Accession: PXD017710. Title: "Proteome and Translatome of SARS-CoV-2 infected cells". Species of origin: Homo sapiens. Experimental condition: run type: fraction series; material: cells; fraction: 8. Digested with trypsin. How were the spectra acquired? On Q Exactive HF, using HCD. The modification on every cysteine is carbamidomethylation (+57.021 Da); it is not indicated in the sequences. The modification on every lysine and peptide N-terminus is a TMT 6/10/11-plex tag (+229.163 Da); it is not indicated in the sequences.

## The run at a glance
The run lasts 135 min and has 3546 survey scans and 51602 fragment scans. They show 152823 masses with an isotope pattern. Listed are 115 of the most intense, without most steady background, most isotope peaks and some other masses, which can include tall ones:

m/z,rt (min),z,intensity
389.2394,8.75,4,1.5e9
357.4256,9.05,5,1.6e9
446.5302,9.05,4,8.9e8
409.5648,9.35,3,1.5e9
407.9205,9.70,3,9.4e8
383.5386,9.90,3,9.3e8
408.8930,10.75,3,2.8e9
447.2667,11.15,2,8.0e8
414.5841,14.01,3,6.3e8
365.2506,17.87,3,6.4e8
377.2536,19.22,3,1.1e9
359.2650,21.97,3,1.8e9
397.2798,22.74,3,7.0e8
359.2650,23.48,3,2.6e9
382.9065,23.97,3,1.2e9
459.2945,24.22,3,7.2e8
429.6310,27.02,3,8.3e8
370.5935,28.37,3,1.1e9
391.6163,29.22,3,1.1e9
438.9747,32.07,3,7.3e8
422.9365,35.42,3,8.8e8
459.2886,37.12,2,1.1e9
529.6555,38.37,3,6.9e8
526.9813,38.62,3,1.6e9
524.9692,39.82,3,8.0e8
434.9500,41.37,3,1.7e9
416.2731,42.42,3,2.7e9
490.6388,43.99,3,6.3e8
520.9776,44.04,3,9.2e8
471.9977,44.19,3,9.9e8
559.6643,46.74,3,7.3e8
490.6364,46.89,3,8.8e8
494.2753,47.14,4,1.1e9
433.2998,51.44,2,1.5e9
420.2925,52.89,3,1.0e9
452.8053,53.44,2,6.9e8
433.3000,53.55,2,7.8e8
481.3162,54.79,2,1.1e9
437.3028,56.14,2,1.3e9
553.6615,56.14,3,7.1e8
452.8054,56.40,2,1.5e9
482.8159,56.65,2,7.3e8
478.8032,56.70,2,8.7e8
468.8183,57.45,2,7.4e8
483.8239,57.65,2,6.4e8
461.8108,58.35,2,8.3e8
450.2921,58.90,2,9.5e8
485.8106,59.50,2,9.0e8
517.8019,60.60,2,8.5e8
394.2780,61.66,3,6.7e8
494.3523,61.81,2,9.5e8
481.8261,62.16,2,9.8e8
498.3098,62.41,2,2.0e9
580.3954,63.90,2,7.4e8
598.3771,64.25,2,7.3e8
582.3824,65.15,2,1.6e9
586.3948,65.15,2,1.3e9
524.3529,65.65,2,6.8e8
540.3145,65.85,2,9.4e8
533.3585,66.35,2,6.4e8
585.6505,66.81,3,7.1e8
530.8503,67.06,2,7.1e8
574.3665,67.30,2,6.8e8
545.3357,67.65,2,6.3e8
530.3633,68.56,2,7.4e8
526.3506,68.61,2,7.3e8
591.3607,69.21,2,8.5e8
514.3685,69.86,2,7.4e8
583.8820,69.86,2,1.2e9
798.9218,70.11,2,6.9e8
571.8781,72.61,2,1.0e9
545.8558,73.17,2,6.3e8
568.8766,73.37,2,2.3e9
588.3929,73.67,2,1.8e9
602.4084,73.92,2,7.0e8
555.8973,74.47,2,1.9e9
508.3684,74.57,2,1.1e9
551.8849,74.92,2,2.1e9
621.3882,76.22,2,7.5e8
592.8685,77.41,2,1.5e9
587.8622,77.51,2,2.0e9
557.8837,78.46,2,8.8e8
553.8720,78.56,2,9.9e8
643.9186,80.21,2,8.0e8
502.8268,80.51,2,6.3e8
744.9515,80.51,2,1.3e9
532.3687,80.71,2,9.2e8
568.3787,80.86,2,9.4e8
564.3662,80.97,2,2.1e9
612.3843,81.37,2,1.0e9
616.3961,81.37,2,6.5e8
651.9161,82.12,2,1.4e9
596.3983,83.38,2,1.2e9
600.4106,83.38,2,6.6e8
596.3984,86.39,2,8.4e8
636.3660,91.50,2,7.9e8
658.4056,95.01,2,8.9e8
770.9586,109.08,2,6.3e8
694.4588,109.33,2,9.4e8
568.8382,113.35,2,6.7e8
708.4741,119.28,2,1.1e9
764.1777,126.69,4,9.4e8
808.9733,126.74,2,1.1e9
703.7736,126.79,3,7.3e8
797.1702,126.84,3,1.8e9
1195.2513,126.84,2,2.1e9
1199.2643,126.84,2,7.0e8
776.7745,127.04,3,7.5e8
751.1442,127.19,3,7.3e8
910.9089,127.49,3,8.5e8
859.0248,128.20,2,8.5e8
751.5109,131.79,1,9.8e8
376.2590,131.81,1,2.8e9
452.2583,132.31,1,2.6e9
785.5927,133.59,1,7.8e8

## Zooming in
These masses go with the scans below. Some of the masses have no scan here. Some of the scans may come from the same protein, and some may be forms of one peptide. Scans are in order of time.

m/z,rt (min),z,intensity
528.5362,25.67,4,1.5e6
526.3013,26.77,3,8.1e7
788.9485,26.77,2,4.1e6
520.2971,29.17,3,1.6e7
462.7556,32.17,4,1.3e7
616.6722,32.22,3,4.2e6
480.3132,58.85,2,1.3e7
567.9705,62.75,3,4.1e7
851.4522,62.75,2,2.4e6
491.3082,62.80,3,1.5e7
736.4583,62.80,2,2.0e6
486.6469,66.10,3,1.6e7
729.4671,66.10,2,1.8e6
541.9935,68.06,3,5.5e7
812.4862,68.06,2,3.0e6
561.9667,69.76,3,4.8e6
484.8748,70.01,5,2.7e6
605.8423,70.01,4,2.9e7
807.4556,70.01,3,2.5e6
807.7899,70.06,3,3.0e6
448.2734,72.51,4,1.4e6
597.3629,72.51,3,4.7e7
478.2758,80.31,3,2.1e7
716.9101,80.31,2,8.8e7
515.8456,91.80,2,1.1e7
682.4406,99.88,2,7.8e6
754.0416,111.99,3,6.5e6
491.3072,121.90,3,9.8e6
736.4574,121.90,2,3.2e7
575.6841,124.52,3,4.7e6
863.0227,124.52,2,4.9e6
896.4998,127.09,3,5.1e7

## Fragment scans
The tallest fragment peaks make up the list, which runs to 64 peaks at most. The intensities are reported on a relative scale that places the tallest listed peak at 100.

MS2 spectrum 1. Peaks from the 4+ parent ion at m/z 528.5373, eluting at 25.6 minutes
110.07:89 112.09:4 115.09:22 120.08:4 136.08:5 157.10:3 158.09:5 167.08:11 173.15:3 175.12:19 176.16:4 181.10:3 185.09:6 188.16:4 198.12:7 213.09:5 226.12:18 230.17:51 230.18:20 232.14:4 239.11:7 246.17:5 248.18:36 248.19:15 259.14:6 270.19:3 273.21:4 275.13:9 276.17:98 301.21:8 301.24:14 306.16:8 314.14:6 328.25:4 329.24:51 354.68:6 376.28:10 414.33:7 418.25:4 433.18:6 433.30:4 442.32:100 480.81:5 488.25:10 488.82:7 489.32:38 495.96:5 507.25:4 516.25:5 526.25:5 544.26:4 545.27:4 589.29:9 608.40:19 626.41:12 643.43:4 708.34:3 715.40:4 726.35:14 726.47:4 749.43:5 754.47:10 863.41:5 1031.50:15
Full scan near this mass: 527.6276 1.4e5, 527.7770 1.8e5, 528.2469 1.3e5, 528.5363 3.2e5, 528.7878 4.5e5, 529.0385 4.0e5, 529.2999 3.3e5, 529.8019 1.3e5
Hits:
1) VLPSQTPQPAHHTPDTR (very high, 99%)
Peak annotations:
110.07: immonium H
112.09: immonium R-NH3
157.10: internal PS-CO
158.09: y1-NH3
167.08: internal PS-H2O
175.12: y1
185.09: internal PS
198.12: internal PQ-CO
213.09: internal PD
226.12: internal PQ
230.17: intact tag
239.11: internal HT
259.14: y2-NH3
275.13: internal HH
276.17: y2
301.24: a1
306.16: internal PAH
314.14: internal TPD
329.24: b1
354.68: y6-H2O++
414.33: a2
442.32: b2
488.25: y4
507.25: y9-H2O++
516.25: y9++
544.26: internal PAHHT
589.29: y5
608.40: b4-H2O
626.41: b4
708.34: y6-H2O
726.35: y6
726.47: a5
754.47: b5
863.41: y7
1031.50: y9

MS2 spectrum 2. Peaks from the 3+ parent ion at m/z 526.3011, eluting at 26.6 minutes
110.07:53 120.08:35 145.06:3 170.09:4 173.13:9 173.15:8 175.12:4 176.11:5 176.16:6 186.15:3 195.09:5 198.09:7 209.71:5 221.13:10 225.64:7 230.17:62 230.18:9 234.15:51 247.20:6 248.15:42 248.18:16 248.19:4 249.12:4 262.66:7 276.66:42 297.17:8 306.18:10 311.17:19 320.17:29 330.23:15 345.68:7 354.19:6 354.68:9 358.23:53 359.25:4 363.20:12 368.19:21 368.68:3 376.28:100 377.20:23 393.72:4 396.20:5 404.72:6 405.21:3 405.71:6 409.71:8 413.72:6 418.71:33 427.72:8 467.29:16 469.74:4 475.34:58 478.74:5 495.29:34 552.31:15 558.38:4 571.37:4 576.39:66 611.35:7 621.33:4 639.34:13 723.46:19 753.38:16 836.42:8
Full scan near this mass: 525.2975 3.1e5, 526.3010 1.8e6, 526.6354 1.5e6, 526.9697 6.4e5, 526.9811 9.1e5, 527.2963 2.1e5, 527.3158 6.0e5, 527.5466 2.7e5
Hits:
1) QHGSNTFTVK (very high, 99%)
Peak annotations:
110.07: immonium H
120.08: immonium F
145.06: internal GS
195.09: internal HG
221.13: internal TF-CO
230.17: intact tag
248.15: b2++
249.12: internal TF
276.66: b3++
311.17: b4-H2O++
320.17: b4++
330.23: a1
358.23: b1
359.25: y1-NH3
368.19: b5-H2O++
368.68: b5-NH3++
376.28: y1
377.20: b5++
418.71: b6-H2O++
427.72: b6++
467.29: a2
475.34: y2
495.29: b2
552.31: b3
558.38: y3-H2O
576.39: y3
611.35: a4
621.33: b4-H2O
639.34: b4
723.46: y4
753.38: b5
836.42: b6-H2O

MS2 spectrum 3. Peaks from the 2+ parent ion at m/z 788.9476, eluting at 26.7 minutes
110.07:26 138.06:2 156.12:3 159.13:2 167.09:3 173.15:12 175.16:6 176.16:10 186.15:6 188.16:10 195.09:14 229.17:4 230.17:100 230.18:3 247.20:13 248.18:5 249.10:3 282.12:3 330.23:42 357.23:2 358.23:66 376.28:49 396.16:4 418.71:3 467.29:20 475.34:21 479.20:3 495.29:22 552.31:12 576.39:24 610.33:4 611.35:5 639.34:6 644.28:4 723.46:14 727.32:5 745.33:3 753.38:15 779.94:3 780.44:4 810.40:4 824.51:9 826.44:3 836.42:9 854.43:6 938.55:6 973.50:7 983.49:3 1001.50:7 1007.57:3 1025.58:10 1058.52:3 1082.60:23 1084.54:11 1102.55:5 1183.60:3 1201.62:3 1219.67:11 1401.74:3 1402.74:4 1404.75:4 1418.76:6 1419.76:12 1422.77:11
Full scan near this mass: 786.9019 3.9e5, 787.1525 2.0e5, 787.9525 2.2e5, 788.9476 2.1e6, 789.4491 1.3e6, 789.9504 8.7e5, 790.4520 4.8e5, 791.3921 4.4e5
Same neutral mass as scan 2, in a different charge state and at about the same time. Shared peaks include that scan's b2, b3, b4, b5, y1, y2, y3 and y4.
Hits:
1) QHGSNTFTVK (very high, 99%)
Peak annotations:
110.07: immonium H
167.09: internal HG-CO
195.09: internal HG
230.17: intact tag
282.12: internal HGS
330.23: a1
358.23: b1
376.28: y1
396.16: internal HGSN
418.71: b6-H2O++
467.29: a2
475.34: y2
495.29: b2
552.31: b3
576.39: y3
610.33: y9++
611.35: a4
639.34: b4
723.46: y4
753.38: b5
779.94: p-H2O++
780.44: p-NH3++
824.51: y5
826.44: a6
836.42: b6-H2O
854.43: b6
938.55: y6
973.50: a7
983.49: b7-H2O
1001.50: b7
1007.57: y7-H2O
1025.58: y7
1082.60: y8
1084.54: b8-H2O
1102.55: b8
1183.60: b9-H2O
1201.62: b9
1219.67: y9

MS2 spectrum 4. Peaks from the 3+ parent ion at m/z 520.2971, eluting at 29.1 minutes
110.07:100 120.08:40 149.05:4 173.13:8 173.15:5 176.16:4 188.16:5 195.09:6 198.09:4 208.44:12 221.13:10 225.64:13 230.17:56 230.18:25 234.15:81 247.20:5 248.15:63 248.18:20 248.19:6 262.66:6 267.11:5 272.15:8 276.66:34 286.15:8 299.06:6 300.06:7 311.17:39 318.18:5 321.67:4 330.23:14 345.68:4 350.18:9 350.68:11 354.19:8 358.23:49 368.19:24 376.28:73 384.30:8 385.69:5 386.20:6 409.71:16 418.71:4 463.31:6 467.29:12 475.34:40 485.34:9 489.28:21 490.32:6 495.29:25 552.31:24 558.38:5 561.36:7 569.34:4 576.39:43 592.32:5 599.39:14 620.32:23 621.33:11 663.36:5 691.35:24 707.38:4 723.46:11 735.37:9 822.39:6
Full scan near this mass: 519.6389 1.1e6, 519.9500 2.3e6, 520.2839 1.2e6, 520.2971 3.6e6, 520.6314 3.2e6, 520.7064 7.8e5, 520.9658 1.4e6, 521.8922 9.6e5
Compared with scan 3, the neutral mass is about 18.01 Da lighter. The peaks in common include scan 3's b1, b2, b3, y1, y2, y3 and y4. Moved by the same mass: scan 3's b4 to 621.33, b5 to 735.37.
Hits:
1) QHGS(-h2o)NTFTVK (high, 90%)
Peak annotations:
110.07: immonium H
120.08: immonium F
195.09: internal HG
230.17: intact tag
248.15: b2++
276.66: b3++
311.17: b4++
330.23: a1
358.23: b1
368.19: b5++
376.28: y1
409.71: b6-H2O++
418.71: b6++
467.29: a2
475.34: y2
495.29: b2
552.31: b3
558.38: y3-H2O
576.39: y3
592.32: y9-H2O++
621.33: b4
707.38: a5
723.46: y4
735.37: b5

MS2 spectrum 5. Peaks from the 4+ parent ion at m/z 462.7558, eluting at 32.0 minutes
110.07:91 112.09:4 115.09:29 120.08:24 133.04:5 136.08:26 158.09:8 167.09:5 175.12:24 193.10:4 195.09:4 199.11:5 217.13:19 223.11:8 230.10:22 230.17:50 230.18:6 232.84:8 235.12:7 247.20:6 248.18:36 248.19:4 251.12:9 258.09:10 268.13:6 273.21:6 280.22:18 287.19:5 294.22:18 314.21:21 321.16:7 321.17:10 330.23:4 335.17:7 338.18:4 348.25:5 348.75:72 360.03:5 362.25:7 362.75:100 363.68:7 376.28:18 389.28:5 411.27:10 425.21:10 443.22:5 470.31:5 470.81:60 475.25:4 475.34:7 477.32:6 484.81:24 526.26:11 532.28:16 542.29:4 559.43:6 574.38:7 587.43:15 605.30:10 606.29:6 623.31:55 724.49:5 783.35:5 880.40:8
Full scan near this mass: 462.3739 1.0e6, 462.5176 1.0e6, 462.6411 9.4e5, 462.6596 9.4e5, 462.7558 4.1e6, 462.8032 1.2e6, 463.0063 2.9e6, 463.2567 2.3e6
Hits:
1) KHPFPCPTSYR (very high, 99%)
Peak annotations:
110.07: immonium H
112.09: immonium R-NH3
120.08: immonium F
133.04: immonium C(cam)
136.08: immonium Y
158.09: y1-NH3
175.12: y1
199.11: internal PT
230.10: internal PC-CO
230.17: intact tag
235.12: internal HP
258.09: internal PC
294.22: b1++
321.16: y2-NH3
338.18: y2
362.75: b2++
411.27: b3++
425.21: y3
484.81: b4++
526.26: y4
559.43: a1
587.43: b1
605.30: y5-H2O
606.29: y5-NH3
623.31: y5
724.49: b2
783.35: y6
880.40: y7

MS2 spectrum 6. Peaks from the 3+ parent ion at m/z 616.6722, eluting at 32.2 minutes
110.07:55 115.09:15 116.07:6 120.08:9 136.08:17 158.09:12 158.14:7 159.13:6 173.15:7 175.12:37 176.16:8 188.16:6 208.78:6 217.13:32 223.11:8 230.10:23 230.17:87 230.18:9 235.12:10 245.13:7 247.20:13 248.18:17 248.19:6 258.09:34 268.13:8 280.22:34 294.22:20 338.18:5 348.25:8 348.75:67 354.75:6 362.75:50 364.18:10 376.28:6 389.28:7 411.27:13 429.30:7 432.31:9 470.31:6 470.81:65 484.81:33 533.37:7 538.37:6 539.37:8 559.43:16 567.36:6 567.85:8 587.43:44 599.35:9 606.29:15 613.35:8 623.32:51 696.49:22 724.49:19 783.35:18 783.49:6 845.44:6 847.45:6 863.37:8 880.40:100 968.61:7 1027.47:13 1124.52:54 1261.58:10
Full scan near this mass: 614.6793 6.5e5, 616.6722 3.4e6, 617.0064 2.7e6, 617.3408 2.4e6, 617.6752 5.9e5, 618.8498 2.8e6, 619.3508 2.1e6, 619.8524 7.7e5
Same neutral mass as scan 5, at another charge and at about the same time. Recurring here: scan 5's b2++, b3++, b4++, y1, y2, y5, y6 and y7.
Hits:
1) KHPFPCPTSYR (very high, 99%)
Peak annotations:
110.07: immonium H
120.08: immonium F
136.08: immonium Y
158.09: y1-NH3
175.12: y1
217.13: internal PF-CO
230.10: internal PC-CO
230.17: intact tag
235.12: internal HP
245.13: internal PF
258.09: internal PC
294.22: b1++
338.18: y2
362.75: b2++
411.27: b3++
484.81: b4++
559.43: a1
587.43: b1
606.29: y5-NH3
613.35: b6++
623.32: y5
696.49: a2
724.49: b2
783.35: y6
863.37: y7-NH3
880.40: y7
968.61: b4
1027.47: y8
1124.52: y9
1261.58: y10

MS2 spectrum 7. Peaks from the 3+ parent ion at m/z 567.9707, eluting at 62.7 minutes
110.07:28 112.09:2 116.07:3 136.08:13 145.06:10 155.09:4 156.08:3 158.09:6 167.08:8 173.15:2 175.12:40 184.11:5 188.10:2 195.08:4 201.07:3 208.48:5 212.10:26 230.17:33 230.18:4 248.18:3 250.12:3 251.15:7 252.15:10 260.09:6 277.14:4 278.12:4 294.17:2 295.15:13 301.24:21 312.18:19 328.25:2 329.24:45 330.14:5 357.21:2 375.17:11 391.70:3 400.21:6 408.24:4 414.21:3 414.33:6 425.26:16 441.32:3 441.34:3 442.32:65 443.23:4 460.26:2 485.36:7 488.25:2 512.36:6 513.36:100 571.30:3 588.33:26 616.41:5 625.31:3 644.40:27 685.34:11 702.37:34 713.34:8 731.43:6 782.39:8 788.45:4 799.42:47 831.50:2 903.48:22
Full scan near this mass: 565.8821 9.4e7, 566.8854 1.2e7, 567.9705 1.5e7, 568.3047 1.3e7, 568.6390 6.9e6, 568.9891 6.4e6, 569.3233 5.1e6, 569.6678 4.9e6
Hits:
1) VLAMSGDPNYLHR (very high, 99%)
Peak annotations:
110.07: immonium H
112.09: immonium R-NH3
136.08: immonium Y
145.06: internal SG
158.09: y1-NH3
175.12: y1
184.11: internal PN-CO
212.10: internal PN
230.17: intact tag
251.15: internal LH
260.09: internal SGD
294.17: y2-H2O
295.15: y2-NH3
301.24: a1
312.18: y2
329.24: b1
375.17: internal PNY
391.70: y6-NH3++
400.21: y6++
408.24: y3-NH3
414.21: internal YLH
414.33: a2
425.26: y3
442.32: b2
485.36: a3
488.25: internal PNYL
513.36: b3
571.30: y4-NH3
588.33: y4
616.41: a4
625.31: internal PNYLH
644.40: b4
685.34: y5-NH3
702.37: y5
731.43: b5
782.39: y6-NH3
788.45: b6
799.42: y6
903.48: b7

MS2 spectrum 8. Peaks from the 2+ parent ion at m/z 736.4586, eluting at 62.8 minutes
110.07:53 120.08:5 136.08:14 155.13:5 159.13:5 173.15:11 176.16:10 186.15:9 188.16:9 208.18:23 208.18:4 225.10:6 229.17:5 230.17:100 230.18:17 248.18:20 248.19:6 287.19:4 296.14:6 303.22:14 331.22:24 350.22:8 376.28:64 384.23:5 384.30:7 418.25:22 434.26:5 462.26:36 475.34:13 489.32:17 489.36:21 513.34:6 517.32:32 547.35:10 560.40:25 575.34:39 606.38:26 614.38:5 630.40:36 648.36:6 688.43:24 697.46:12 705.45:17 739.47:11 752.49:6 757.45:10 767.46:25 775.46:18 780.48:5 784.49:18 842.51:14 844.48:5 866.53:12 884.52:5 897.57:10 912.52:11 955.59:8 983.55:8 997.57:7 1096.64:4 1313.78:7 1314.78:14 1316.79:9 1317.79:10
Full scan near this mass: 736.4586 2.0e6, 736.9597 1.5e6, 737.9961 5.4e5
Hits:
1) TSVLHVMVK (very high, 99%)
Peak annotations:
110.07: immonium H
230.17: intact tag
303.22: a1
331.22: b1
350.22: internal VLH
376.28: y1
384.23: b5++
418.25: b2
475.34: y2
489.32: a3
517.32: b3
606.38: y3
630.40: b4
688.43: y4-NH3
705.45: y4
739.47: a5
767.46: b5
842.51: y5
866.53: b6
955.59: y6
997.57: b7
1096.64: b8

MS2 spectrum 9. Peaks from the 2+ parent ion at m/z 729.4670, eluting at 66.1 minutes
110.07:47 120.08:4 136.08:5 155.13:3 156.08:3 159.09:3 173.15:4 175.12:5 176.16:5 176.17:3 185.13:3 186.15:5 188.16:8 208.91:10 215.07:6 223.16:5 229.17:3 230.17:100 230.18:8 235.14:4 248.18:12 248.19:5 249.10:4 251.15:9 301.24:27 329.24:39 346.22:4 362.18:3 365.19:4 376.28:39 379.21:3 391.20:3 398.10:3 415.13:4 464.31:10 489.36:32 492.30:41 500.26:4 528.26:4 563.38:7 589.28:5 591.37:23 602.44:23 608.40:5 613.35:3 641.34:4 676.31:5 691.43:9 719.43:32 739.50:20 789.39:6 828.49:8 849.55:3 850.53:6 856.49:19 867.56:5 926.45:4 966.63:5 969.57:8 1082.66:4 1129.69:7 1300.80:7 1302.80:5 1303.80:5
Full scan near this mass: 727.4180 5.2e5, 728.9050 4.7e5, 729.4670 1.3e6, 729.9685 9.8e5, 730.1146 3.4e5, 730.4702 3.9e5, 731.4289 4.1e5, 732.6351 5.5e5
Hits:
1) VYVQHLLK (very high, 99%)
Peak annotations:
110.07: immonium H
136.08: immonium Y
223.16: internal HL-CO
230.17: intact tag
251.15: internal HL
301.24: a1
329.24: b1
365.19: internal VQH
376.28: y1
379.21: internal QHL
391.20: internal YVQ
464.31: a2
489.36: y2
492.30: b2
528.26: internal YVQH
563.38: a3
591.37: b3
602.44: y3
691.43: a4
719.43: b4
739.50: y4
828.49: a5
850.53: y5-NH3
856.49: b5
867.56: y5
966.63: y6
969.57: b6
1082.66: b7
1129.69: y7

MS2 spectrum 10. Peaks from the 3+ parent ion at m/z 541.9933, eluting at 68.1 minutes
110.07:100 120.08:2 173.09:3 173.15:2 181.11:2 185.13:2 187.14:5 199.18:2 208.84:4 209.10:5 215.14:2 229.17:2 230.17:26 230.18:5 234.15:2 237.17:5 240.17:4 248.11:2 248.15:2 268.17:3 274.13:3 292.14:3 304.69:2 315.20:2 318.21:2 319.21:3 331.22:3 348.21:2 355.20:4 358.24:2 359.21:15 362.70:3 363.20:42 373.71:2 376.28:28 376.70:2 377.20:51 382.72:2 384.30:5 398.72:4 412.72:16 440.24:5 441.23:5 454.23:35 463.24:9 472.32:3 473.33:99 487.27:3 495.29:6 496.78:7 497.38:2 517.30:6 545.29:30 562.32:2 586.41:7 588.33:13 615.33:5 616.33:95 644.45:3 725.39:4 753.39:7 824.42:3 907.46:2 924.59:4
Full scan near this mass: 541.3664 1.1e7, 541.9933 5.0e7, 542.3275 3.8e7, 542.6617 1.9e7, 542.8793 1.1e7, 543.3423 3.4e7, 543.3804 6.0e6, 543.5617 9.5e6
Hits:
1) EWAHATIIPK (very high, 99%)
Peak annotations:
110.07: immonium H
173.09: internal AT
181.11: internal AH-CO
187.14: internal TI-CO
209.10: internal AH
215.14: internal TI
230.17: intact tag
237.17: y2++
331.22: a1
359.21: b1
376.28: y1
377.20: b4++
412.72: b5++
454.23: b6-H2O++
463.24: b6++
473.33: y2
517.30: a2
545.29: b2
586.41: y3
588.33: a3
616.33: b3
725.39: a4
753.39: b4
824.42: b5
907.46: b6-H2O

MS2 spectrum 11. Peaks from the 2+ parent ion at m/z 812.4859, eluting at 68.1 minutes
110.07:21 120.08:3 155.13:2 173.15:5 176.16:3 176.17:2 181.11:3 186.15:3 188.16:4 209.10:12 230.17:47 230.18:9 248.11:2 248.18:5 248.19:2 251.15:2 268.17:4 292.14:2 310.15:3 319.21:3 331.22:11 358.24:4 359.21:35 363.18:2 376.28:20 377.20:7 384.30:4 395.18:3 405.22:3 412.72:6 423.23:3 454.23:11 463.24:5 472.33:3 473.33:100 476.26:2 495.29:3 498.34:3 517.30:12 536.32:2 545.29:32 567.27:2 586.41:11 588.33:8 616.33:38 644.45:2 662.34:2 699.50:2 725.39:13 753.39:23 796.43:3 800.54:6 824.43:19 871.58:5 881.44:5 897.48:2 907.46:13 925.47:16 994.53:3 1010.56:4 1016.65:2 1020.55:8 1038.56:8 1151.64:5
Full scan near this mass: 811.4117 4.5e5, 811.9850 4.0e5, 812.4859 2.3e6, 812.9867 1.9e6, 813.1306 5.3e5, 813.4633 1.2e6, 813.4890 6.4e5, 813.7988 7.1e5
Same neutral mass as scan 10, at another charge and at about the same time. Shared peaks include that scan's b3, b4, b5, b5++, b6++, y1, y2 and y3.
Hits:
1) EWAHATIIPK (very high, 99%)
Peak annotations:
110.07: immonium H
181.11: internal AH-CO
209.10: internal AH
230.17: intact tag
292.14: internal HAT-H2O
310.15: internal HAT
331.22: a1
359.21: b1
376.28: y1
395.18: internal WAH
412.72: b5++
423.23: internal HATI
454.23: b6-H2O++
463.24: b6++
473.33: y2
517.30: a2
545.29: b2
586.41: y3
588.33: a3
616.33: b3
699.50: y4
725.39: a4
753.39: b4
796.43: a5
800.54: y5
824.43: b5
871.58: y6
897.48: a6
907.46: b6-H2O
925.47: b6
1010.56: a7
1020.55: b7-H2O
1038.56: b7
1151.64: b8

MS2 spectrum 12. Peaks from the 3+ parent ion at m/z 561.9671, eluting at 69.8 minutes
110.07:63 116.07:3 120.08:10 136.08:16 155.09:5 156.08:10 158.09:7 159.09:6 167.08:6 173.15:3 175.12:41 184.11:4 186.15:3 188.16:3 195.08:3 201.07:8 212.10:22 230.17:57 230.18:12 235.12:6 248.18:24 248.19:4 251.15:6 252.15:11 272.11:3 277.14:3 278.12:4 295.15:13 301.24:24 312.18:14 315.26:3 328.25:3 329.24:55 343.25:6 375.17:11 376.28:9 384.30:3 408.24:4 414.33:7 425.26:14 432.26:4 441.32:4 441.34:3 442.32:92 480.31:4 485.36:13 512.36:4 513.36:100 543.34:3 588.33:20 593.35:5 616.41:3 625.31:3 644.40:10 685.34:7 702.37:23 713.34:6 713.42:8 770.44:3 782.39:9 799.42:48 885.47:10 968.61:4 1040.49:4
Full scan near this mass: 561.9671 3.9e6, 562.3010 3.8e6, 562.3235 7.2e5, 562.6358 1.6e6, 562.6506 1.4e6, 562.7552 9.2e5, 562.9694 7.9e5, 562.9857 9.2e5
Relative to scan 7, the neutral mass is about 18.01 Da lighter. Recurring here: scan 7's b3, b4, y1, y2, y3, y4, y5 and y6. Shifted by that mass: scan 7's b5 to 713.42, b6 to 770.44, b7 to 885.47.
Hits:
1) VLAMS(-h2o)GDPNYLHR (moderate, 80%)
2) VLAMSGD(-h2o)PNYLHR (very low, 5%)
The site of the modification is ambiguous.
Peak annotations (first sequence):
110.07: immonium H
136.08: immonium Y
158.09: y1-NH3
175.12: y1
184.11: internal PN-CO
201.07: internal MS(-h2o)
212.10: internal PN
230.17: intact tag
251.15: internal LH
272.11: internal AMS(-h2o)
295.15: y2-NH3
301.24: a1
312.18: y2
329.24: b1
375.17: internal PNY
408.24: y3-NH3
414.33: a2
425.26: y3
442.32: b2
485.36: a3
513.36: b3
588.33: y4
616.41: a4
625.31: internal PNYLH
644.40: b4
685.34: y5-NH3
702.37: y5
713.42: b5
770.44: b6
782.39: y6-NH3
799.42: y6
885.47: b7
1040.49: y9

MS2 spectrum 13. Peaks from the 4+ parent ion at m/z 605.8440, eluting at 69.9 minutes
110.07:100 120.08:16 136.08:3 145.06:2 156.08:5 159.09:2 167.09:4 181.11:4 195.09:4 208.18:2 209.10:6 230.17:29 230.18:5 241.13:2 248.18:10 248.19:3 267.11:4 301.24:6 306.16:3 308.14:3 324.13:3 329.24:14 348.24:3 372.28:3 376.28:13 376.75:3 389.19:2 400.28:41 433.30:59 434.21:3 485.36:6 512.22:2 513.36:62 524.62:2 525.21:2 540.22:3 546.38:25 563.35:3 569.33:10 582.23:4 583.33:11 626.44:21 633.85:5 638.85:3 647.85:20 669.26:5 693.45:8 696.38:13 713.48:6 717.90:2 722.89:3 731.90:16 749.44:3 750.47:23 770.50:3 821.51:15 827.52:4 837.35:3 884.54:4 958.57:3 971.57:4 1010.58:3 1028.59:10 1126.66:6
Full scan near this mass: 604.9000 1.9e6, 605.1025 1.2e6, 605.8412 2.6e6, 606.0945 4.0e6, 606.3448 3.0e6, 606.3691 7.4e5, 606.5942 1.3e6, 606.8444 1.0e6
Hits:
1) VALLSGGGSGHEPAHAGFIGK (very high, 99%)
Peak annotations:
110.07: immonium H
120.08: immonium F
145.06: internal SG
167.09: internal GH-CO
181.11: internal AH-CO
195.09: internal GH
209.10: internal AH
230.17: intact tag
267.11: internal HE
301.24: a1
306.16: internal PAH
324.13: internal GHE
329.24: b1
372.28: a2
376.28: y1
400.28: b2
433.30: y2
434.21: internal PAHAG
485.36: a3
513.36: b3
546.38: y3
583.33: b11++
626.44: b4
638.85: b12-H2O++
647.85: b12++
693.45: y4
696.38: b13++
713.48: b5
722.89: b14-H2O++
731.90: b14++
750.47: y5
770.50: b6
821.51: y6
827.52: b7
884.54: b8
958.57: y7
971.57: b9
1010.58: b10-H2O
1028.59: b10
1126.66: y9

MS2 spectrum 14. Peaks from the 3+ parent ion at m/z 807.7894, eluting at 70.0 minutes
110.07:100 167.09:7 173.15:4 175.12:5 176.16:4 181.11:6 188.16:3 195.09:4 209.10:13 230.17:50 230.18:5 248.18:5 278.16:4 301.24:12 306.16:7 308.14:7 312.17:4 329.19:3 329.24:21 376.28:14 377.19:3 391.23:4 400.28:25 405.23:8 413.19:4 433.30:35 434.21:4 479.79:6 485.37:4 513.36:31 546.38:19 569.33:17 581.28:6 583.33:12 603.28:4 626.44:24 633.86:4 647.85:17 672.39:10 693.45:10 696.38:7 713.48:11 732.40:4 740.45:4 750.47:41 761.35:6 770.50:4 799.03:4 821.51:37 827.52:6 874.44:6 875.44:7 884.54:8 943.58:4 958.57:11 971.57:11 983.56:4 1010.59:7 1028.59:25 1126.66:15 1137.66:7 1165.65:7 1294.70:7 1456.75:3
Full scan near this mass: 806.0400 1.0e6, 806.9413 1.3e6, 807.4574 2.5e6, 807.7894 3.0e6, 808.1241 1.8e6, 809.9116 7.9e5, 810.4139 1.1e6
Hits:
1) VALLSGGGSGHEPAHAGFIGK at M+1 (very high, 99%)
Peak annotations:
110.07: immonium H
167.09: internal GH-CO
181.11: internal AH-CO
195.09: internal GH
209.10: internal AH
230.17: intact tag
301.24: a1
306.16: internal PAH
329.24: b1
376.28: y1
377.19: internal PAHA
400.28: b2
413.19: internal HAGF
433.30: y2
434.21: internal PAHAG
479.79: y7++
485.37: a3
513.36: b3
546.38: y3
581.28: internal PAHAGF
583.33: b11++
626.44: b4
647.85: b12++
693.45: y4
696.38: b13++
713.48: b5
750.47: y5
770.50: b6
821.51: y6
827.52: b7
884.54: b8
943.58: a9
958.57: y7
971.57: b9
1010.59: b10-H2O
1028.59: b10
1126.66: y9
1137.66: a11
1165.65: b11
1294.70: b12

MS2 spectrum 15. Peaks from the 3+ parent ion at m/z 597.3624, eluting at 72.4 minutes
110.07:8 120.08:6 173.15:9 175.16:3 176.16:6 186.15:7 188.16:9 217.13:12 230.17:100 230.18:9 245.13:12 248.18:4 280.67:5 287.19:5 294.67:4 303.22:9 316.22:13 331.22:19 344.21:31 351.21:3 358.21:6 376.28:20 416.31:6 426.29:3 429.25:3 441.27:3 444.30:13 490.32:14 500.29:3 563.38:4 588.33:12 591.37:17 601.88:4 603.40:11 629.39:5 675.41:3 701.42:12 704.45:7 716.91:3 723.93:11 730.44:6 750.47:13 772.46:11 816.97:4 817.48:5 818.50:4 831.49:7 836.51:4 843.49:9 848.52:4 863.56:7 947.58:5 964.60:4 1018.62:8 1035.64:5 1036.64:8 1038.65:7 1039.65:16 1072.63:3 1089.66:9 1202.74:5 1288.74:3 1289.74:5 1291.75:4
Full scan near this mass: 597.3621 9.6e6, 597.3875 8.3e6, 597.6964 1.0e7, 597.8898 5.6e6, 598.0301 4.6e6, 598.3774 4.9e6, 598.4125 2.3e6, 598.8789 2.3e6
Hits:
1) NPFLAAVTTNRK (very high, 98%)
Peak annotations:
120.08: immonium F
230.17: intact tag
316.22: a1
344.21: b1
358.21: internal PFL
376.28: y1
429.25: internal PFLA
441.27: b2
500.29: internal PFLAA
588.33: b3
601.88: y9++
629.39: y3-NH3
675.41: y10++
701.42: b4
723.93: y11++
730.44: y4-NH3
772.46: b5
831.49: y5-NH3
843.49: b6
848.52: y5
947.58: y6
1018.62: y7
1072.63: y8-NH3
1089.66: y8
1202.74: y9

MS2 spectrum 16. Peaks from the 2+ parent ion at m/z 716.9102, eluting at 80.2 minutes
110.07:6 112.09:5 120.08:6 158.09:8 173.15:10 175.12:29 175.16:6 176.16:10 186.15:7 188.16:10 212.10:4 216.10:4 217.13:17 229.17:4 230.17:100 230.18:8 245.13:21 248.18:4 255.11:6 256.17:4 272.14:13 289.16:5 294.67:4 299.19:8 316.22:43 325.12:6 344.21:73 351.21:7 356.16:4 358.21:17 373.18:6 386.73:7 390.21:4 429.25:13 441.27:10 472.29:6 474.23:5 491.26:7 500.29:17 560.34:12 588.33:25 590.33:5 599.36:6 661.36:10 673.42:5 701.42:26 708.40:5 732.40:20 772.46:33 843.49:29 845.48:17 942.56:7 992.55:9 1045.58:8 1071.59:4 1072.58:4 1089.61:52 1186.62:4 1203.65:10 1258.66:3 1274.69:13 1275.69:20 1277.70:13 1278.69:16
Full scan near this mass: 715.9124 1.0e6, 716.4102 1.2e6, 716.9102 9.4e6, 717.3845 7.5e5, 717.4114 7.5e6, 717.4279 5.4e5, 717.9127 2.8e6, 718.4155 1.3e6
Against scan 15, this peptide measures about 357.26 Da lighter. The peaks in common include that scan's b1, b2, b3, b4, b5 and b6. Moved by the same mass: scan 15's y5 to 491.26 (y4 here), y6 to 590.33 (y5 here), y7 to 661.36 (y6 here), y8 to 732.40 (y7 here), y9 to 845.48 (y8 here).
Hits:
1) NPFLAAVTTNR (very high, 99%)
Peak annotations:
112.09: immonium R-NH3
120.08: immonium F
158.09: y1-NH3
175.12: y1
216.10: internal TN
217.13: internal PF-CO
230.17: intact tag
245.13: internal PF
256.17: internal LAA
272.14: y2-NH3
289.16: y2
316.22: a1
344.21: b1
358.21: internal PFL
373.18: y3-NH3
390.21: y3
429.25: internal PFLA
441.27: b2
474.23: y4-NH3
491.26: y4
500.29: internal PFLAA
560.34: a3
588.33: b3
590.33: y5
599.36: internal PFLAAV
661.36: y6
673.42: a4
701.42: b4
708.40: p-NH3++
732.40: y7
772.46: b5
843.49: b6
845.48: y8
942.56: b7
992.55: y9
1071.59: y10-H2O
1072.58: y10-NH3
1089.61: y10

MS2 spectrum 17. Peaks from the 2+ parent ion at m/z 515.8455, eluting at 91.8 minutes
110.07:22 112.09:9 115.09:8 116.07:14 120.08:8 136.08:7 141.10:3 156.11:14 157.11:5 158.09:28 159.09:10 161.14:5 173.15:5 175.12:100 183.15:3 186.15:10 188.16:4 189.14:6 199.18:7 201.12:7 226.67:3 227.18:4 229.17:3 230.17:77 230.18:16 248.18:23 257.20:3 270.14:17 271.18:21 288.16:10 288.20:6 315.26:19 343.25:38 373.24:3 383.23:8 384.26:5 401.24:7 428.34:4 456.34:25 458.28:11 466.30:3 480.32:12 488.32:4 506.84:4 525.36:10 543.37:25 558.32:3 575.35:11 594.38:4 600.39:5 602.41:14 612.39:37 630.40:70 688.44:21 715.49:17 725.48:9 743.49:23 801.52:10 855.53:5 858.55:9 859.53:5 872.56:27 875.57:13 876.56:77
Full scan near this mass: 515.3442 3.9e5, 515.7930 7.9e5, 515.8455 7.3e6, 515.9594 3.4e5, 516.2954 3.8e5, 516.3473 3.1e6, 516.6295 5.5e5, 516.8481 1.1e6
Hits:
1) LISSLLR (low, 45%)
2) LLSSLLR (low, 45%)
The sequence fits with Ile and with Leu.
Peak annotations (first sequence):
112.09: immonium R-NH3
157.11: y1-H2O
158.09: y1-NH3
175.12: y1
199.18: internal LL-CO
201.12: internal IS
227.18: internal LL
230.17: intact tag
270.14: internal ISS-H2O
271.18: y2-NH3
288.16: internal ISS
288.20: y2
315.26: a1
343.25: b1
384.26: y3-NH3
401.24: internal ISSL
428.34: a2
456.34: b2
488.32: y4
506.84: p-H2O++
525.36: b3-H2O
543.37: b3
558.32: y5-NH3
575.35: y5
602.41: a4
612.39: b4-H2O
630.40: b4
688.44: y6
715.49: a5
725.48: b5-H2O
743.49: b5

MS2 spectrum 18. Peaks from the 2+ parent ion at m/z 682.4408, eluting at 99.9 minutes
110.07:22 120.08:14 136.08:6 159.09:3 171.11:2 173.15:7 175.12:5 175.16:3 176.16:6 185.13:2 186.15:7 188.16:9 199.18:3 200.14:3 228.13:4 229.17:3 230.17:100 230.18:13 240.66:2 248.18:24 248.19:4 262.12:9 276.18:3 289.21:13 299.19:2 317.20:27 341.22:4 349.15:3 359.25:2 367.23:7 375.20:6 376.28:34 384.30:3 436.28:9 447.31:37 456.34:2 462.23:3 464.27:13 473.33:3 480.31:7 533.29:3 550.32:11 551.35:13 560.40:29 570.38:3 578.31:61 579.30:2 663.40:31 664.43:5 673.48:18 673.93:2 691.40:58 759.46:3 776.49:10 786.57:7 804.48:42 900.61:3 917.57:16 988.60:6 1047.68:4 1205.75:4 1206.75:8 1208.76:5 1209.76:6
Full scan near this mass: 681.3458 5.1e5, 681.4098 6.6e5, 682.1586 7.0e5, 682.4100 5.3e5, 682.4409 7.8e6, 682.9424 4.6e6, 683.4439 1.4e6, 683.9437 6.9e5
Hits:
1) SFNLIIAK (very high, 99%)
Peak annotations:
120.08: immonium F
185.13: internal IA
200.14: internal NL-CO
228.13: internal NL
230.17: intact tag
262.12: internal FN
289.21: a1
317.20: b1
341.22: internal NLI
359.25: y1-NH3
375.20: internal FNL
376.28: y1
436.28: a2
447.31: y2
464.27: b2
550.32: a3
560.40: y3
578.31: b3
663.40: a4
673.48: y4
673.93: p-NH3++
691.40: b4
776.49: a5
786.57: y5
804.48: b5
900.61: y6
917.57: b6
988.60: b7
1047.68: y7

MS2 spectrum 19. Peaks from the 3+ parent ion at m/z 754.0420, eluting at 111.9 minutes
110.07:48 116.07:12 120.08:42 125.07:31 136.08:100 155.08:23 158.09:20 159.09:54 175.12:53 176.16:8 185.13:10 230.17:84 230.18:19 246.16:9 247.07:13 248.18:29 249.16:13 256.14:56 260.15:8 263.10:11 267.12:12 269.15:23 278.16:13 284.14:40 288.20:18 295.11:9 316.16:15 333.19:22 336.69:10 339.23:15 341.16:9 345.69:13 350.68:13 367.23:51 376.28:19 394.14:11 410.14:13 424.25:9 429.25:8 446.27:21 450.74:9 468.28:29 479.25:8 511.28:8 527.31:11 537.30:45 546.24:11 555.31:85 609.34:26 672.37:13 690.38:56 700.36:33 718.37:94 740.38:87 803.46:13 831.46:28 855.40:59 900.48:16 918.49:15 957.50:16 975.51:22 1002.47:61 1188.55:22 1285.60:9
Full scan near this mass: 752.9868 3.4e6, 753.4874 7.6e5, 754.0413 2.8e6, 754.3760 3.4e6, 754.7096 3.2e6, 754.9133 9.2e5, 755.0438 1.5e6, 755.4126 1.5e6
Hits:
1) HTSYISGPWFDMYLSAR (very high, 99%)
Peak annotations:
110.07: immonium H
120.08: immonium F
136.08: immonium Y
155.08: internal GP
158.09: y1-NH3
159.09: immonium W
175.12: y1
230.17: intact tag
246.16: y2
247.07: internal DM
256.14: internal PW-CO
263.10: internal FD
267.12: internal MY-CO
269.15: b3-H2O++
278.16: b3++
284.14: internal PW
295.11: internal MY
316.16: y3-NH3
333.19: y3
339.23: a1
341.16: internal GPW
350.68: b4-H2O++
367.23: b1
394.14: internal FDM
410.14: internal DMY
429.25: y4-NH3
446.27: y4
450.74: b6-H2O++
468.28: b2
479.25: b7-H2O++
527.31: a3
537.30: b3-H2O
546.24: internal PWFD
555.31: b3
609.34: y5
690.38: a4
700.36: b4-H2O
718.37: b4
740.38: y6
803.46: a5
831.46: b5
855.40: y7
900.48: b6-H2O
918.49: b6
957.50: b7-H2O
975.51: b7
1002.47: y8
1188.55: y9
1285.60: y10

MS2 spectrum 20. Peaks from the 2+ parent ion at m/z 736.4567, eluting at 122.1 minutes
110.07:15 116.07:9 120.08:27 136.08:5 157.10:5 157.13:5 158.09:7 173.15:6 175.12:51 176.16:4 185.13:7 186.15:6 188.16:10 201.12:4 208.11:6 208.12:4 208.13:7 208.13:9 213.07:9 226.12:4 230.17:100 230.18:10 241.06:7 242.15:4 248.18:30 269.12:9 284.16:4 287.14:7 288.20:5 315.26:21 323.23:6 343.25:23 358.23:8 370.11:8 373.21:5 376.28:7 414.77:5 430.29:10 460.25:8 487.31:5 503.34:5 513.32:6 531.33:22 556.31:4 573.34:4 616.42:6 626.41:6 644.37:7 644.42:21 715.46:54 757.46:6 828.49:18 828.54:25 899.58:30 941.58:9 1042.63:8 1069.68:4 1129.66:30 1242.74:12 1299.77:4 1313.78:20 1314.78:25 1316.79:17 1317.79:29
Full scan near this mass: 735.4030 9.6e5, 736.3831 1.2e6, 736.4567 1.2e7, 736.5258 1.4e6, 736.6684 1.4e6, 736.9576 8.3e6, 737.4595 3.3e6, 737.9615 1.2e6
Hits:
1) LSTIALALGVER (very high, 99%)
Peak annotations:
157.10: internal GV
157.13: internal IA-CO
158.09: y1-NH3
175.12: y1
185.13: internal IA
230.17: intact tag
242.15: internal ALG
287.14: y2-NH3
315.26: a1
343.25: b1
373.21: internal STIA
430.29: b2
460.25: y4
503.34: a3
513.32: b3-H2O
531.33: b3
556.31: y5-NH3
573.34: y5
616.42: a4
626.41: b4-H2O
644.37: y6
644.42: b4
715.46: b5
757.46: y7
828.49: y8
828.54: b6
899.58: b7
941.58: y9
1042.63: y10
1069.68: b9
1129.66: y11

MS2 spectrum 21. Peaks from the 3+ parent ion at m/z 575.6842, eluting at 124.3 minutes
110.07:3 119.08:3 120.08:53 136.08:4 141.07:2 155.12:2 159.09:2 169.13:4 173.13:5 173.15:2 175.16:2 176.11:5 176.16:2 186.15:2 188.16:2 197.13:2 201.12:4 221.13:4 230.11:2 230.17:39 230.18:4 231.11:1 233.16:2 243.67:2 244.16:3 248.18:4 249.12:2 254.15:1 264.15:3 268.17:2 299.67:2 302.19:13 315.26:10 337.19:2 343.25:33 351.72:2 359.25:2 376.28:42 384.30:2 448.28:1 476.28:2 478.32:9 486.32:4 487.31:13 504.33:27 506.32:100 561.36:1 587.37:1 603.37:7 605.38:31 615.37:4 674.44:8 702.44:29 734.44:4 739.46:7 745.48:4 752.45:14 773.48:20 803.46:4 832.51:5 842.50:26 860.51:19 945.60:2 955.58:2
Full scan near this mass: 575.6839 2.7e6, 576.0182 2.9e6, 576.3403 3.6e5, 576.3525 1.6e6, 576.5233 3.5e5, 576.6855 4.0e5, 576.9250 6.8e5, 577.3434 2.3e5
Hits:
1) LYPVASLFTQK (very high, 99%)
Peak annotations:
120.08: immonium F
136.08: immonium Y
169.13: internal PV-CO
173.13: internal SL-CO
197.13: internal PV
201.12: internal SL
221.13: internal FT-CO
230.11: internal TQ
230.17: intact tag
231.11: internal FT-H2O
244.16: y2-NH3++
249.12: internal FT
268.17: internal PVA
315.26: a1
343.25: b1
359.25: y1-NH3
376.28: y1
478.32: a2
486.32: y2-H2O
487.31: y2-NH3
504.33: y2
506.32: b2
587.37: y3-H2O
603.37: b3
605.38: y3
674.44: a4
702.44: b4
734.44: y4-H2O
745.48: a5
752.45: y4
773.48: b5
832.51: a6
842.50: b6-H2O
860.51: b6
955.58: b7-H2O

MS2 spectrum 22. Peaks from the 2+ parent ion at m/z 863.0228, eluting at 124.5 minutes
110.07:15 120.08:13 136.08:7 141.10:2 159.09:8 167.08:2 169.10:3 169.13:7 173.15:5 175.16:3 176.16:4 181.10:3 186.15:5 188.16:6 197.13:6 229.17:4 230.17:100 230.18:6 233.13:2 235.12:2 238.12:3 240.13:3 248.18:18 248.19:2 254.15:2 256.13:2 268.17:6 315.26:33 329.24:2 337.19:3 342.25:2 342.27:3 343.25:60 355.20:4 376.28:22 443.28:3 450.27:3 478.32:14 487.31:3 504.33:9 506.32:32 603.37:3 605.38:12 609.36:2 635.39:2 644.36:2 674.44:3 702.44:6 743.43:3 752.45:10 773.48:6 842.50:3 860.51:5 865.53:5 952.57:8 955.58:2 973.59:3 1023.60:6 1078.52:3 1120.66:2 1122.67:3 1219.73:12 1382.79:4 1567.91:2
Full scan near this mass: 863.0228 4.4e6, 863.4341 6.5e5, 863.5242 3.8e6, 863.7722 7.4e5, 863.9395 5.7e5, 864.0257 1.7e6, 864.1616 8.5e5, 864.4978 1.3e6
The same neutral mass as scan 21, at another charge and at about the same time. The peaks in common include that scan's b3, b4, b5, b6, y1, y2, y3 and y4.
Hits:
1) LYPVASLFTQK (very high, 99%)
Peak annotations:
120.08: immonium F
136.08: immonium Y
169.13: internal PV-CO
197.13: internal PV
230.17: intact tag
268.17: internal PVA
315.26: a1
343.25: b1
355.20: internal PVAS
376.28: y1
478.32: a2
487.31: y2-NH3
504.33: y2
506.32: b2
603.37: b3
605.38: y3
674.44: a4
702.44: b4
752.45: y4
773.48: b5
842.50: b6-H2O
860.51: b6
865.53: y5
952.57: y6
955.58: b7-H2O
973.59: b7
1023.60: y7
1120.66: b8
1122.67: y8
1219.73: y9
1382.79: y10

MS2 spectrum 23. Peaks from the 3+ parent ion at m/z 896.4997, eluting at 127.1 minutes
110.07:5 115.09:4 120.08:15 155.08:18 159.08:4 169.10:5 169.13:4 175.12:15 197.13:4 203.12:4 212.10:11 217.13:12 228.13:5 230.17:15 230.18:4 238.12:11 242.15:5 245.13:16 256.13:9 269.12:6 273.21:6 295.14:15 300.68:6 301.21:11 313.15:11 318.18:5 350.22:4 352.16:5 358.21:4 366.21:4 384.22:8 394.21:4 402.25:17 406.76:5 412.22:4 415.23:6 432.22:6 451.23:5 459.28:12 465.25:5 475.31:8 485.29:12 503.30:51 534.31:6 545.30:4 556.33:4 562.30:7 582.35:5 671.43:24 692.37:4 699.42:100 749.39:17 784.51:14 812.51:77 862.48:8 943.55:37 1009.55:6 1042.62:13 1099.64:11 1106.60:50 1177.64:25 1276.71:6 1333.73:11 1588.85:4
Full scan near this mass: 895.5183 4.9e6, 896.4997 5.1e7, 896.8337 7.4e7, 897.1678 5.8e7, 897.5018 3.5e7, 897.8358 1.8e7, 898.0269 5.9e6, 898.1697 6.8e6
Hits:
1) ATTPVIMVGPGTGVAPFIGFIQER (very high, 99%)
Peak annotations:
120.08: immonium F
155.08: internal GP
159.08: internal GT
169.10: internal AP
169.13: internal PV-CO
175.12: y1
197.13: internal PV
212.10: internal GPG
217.13: internal PF-CO
228.13: internal GVA
230.17: intact tag
238.12: internal PGT-H2O
242.15: internal IQ
245.13: internal PF
256.13: internal PGT
273.21: a1
301.21: b1
313.15: internal GPGT
318.18: internal FIG
358.21: internal PFI
402.25: b2
412.22: internal PGTGV
415.23: internal VAPF
432.22: y3
465.25: internal FIGF
475.31: a3
485.29: b3-H2O
503.30: b3
545.30: y4
562.30: internal PFIGF
582.35: b4-H2O
671.43: a5
692.37: y5
699.42: b5
749.39: y6
784.51: a6
812.51: b6
862.48: y7
943.55: b7
1009.55: y8
1042.62: b8
1099.64: b9
1106.60: y9
1177.64: y10
1276.71: y11
1333.73: y12
1588.85: y15

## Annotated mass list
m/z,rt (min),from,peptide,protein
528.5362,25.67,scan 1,VLPSQTPQPAHHTPDTR,ZFYVE19
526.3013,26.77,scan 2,QHGSNTFTVK,BIN1
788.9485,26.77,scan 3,QHGSNTFTVK,BIN1
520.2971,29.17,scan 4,QHGS(-h2o)NTFTVK,BIN1
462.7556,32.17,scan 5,KHPFPCPTSYR,POR
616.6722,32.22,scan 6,KHPFPCPTSYR,POR
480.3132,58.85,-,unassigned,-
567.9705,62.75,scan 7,VLAMSGDPNYLHR,PPP2R1A
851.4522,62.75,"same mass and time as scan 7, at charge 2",VLAMSGDPNYLHR,PPP2R1A
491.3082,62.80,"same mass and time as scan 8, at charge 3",TSVLHVMVK,PDPR
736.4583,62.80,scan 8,TSVLHVMVK,PDPR
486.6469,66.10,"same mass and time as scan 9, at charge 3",VYVQHLLK,POR
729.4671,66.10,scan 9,VYVQHLLK,POR
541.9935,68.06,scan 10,EWAHATIIPK,PPP2R1A
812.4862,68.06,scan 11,EWAHATIIPK,PPP2R1A
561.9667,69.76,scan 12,VLAMS(-h2o)GDPNYLHR (site uncertain),PPP2R1A
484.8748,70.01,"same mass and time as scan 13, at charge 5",VALLSGGGSGHEPAHAGFIGK,TKFC
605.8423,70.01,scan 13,VALLSGGGSGHEPAHAGFIGK,TKFC
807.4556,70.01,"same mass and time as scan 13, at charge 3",VALLSGGGSGHEPAHAGFIGK,TKFC
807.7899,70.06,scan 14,VALLSGGGSGHEPAHAGFIGK at M+1,TKFC
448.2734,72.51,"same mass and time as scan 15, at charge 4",NPFLAAVTTNRK,POR
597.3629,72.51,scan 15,NPFLAAVTTNRK,POR
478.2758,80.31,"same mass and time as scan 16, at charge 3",NPFLAAVTTNR,POR
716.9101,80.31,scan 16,NPFLAAVTTNR,POR
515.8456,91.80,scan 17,LISSLLR (I or L uncertain),PDPR (or a close relative)
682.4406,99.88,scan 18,SFNLIIAK,CPT2
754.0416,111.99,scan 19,HTSYISGPWFDMYLSAR,CPT2
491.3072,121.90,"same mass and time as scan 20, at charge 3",LSTIALALGVER,PPP2R1A (or a close relative)
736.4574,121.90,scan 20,LSTIALALGVER,PPP2R1A (or a close relative)
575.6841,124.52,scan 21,LYPVASLFTQK,PDPR
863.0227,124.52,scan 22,LYPVASLFTQK,PDPR
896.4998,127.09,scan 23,ATTPVIMVGPGTGVAPFIGFIQER,POR

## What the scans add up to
- Scans 5, 6, 9, 15, 16 and 23: 5 peptides of NADPH--cytochrome P450 reductase (POR, P16435). These scans cover residues 280-291, 358-368, 524-547 and 603-610 of its 677 residues.
- Scans 7, 10, 11, 12 and 20: 3 peptides of Serine/threonine-protein phosphatase 2A 65 kDa regulatory subunit A alpha isoform (PPP2R1A, P30153). These scans cover residues 35-46 and 476-498 of its 589 residues. 1 of the peptides could also come from a close relative.
- Scans 8, 17, 21 and 22: 3 peptides of Pyruvate dehydrogenase phosphatase regulatory subunit, mitochondrial (PDPR, Q8NCN5). These scans cover residues 210-218, 335-341 and 855-865 of its 879 residues. 1 of the peptides could also come from a close relative.
- Scans 18 and 19: 2 peptides of Carnitine O-palmitoyltransferase 2, mitochondrial (CPT2, P23786). These scans cover residues 108-124 and 355-362 of its 658 residues.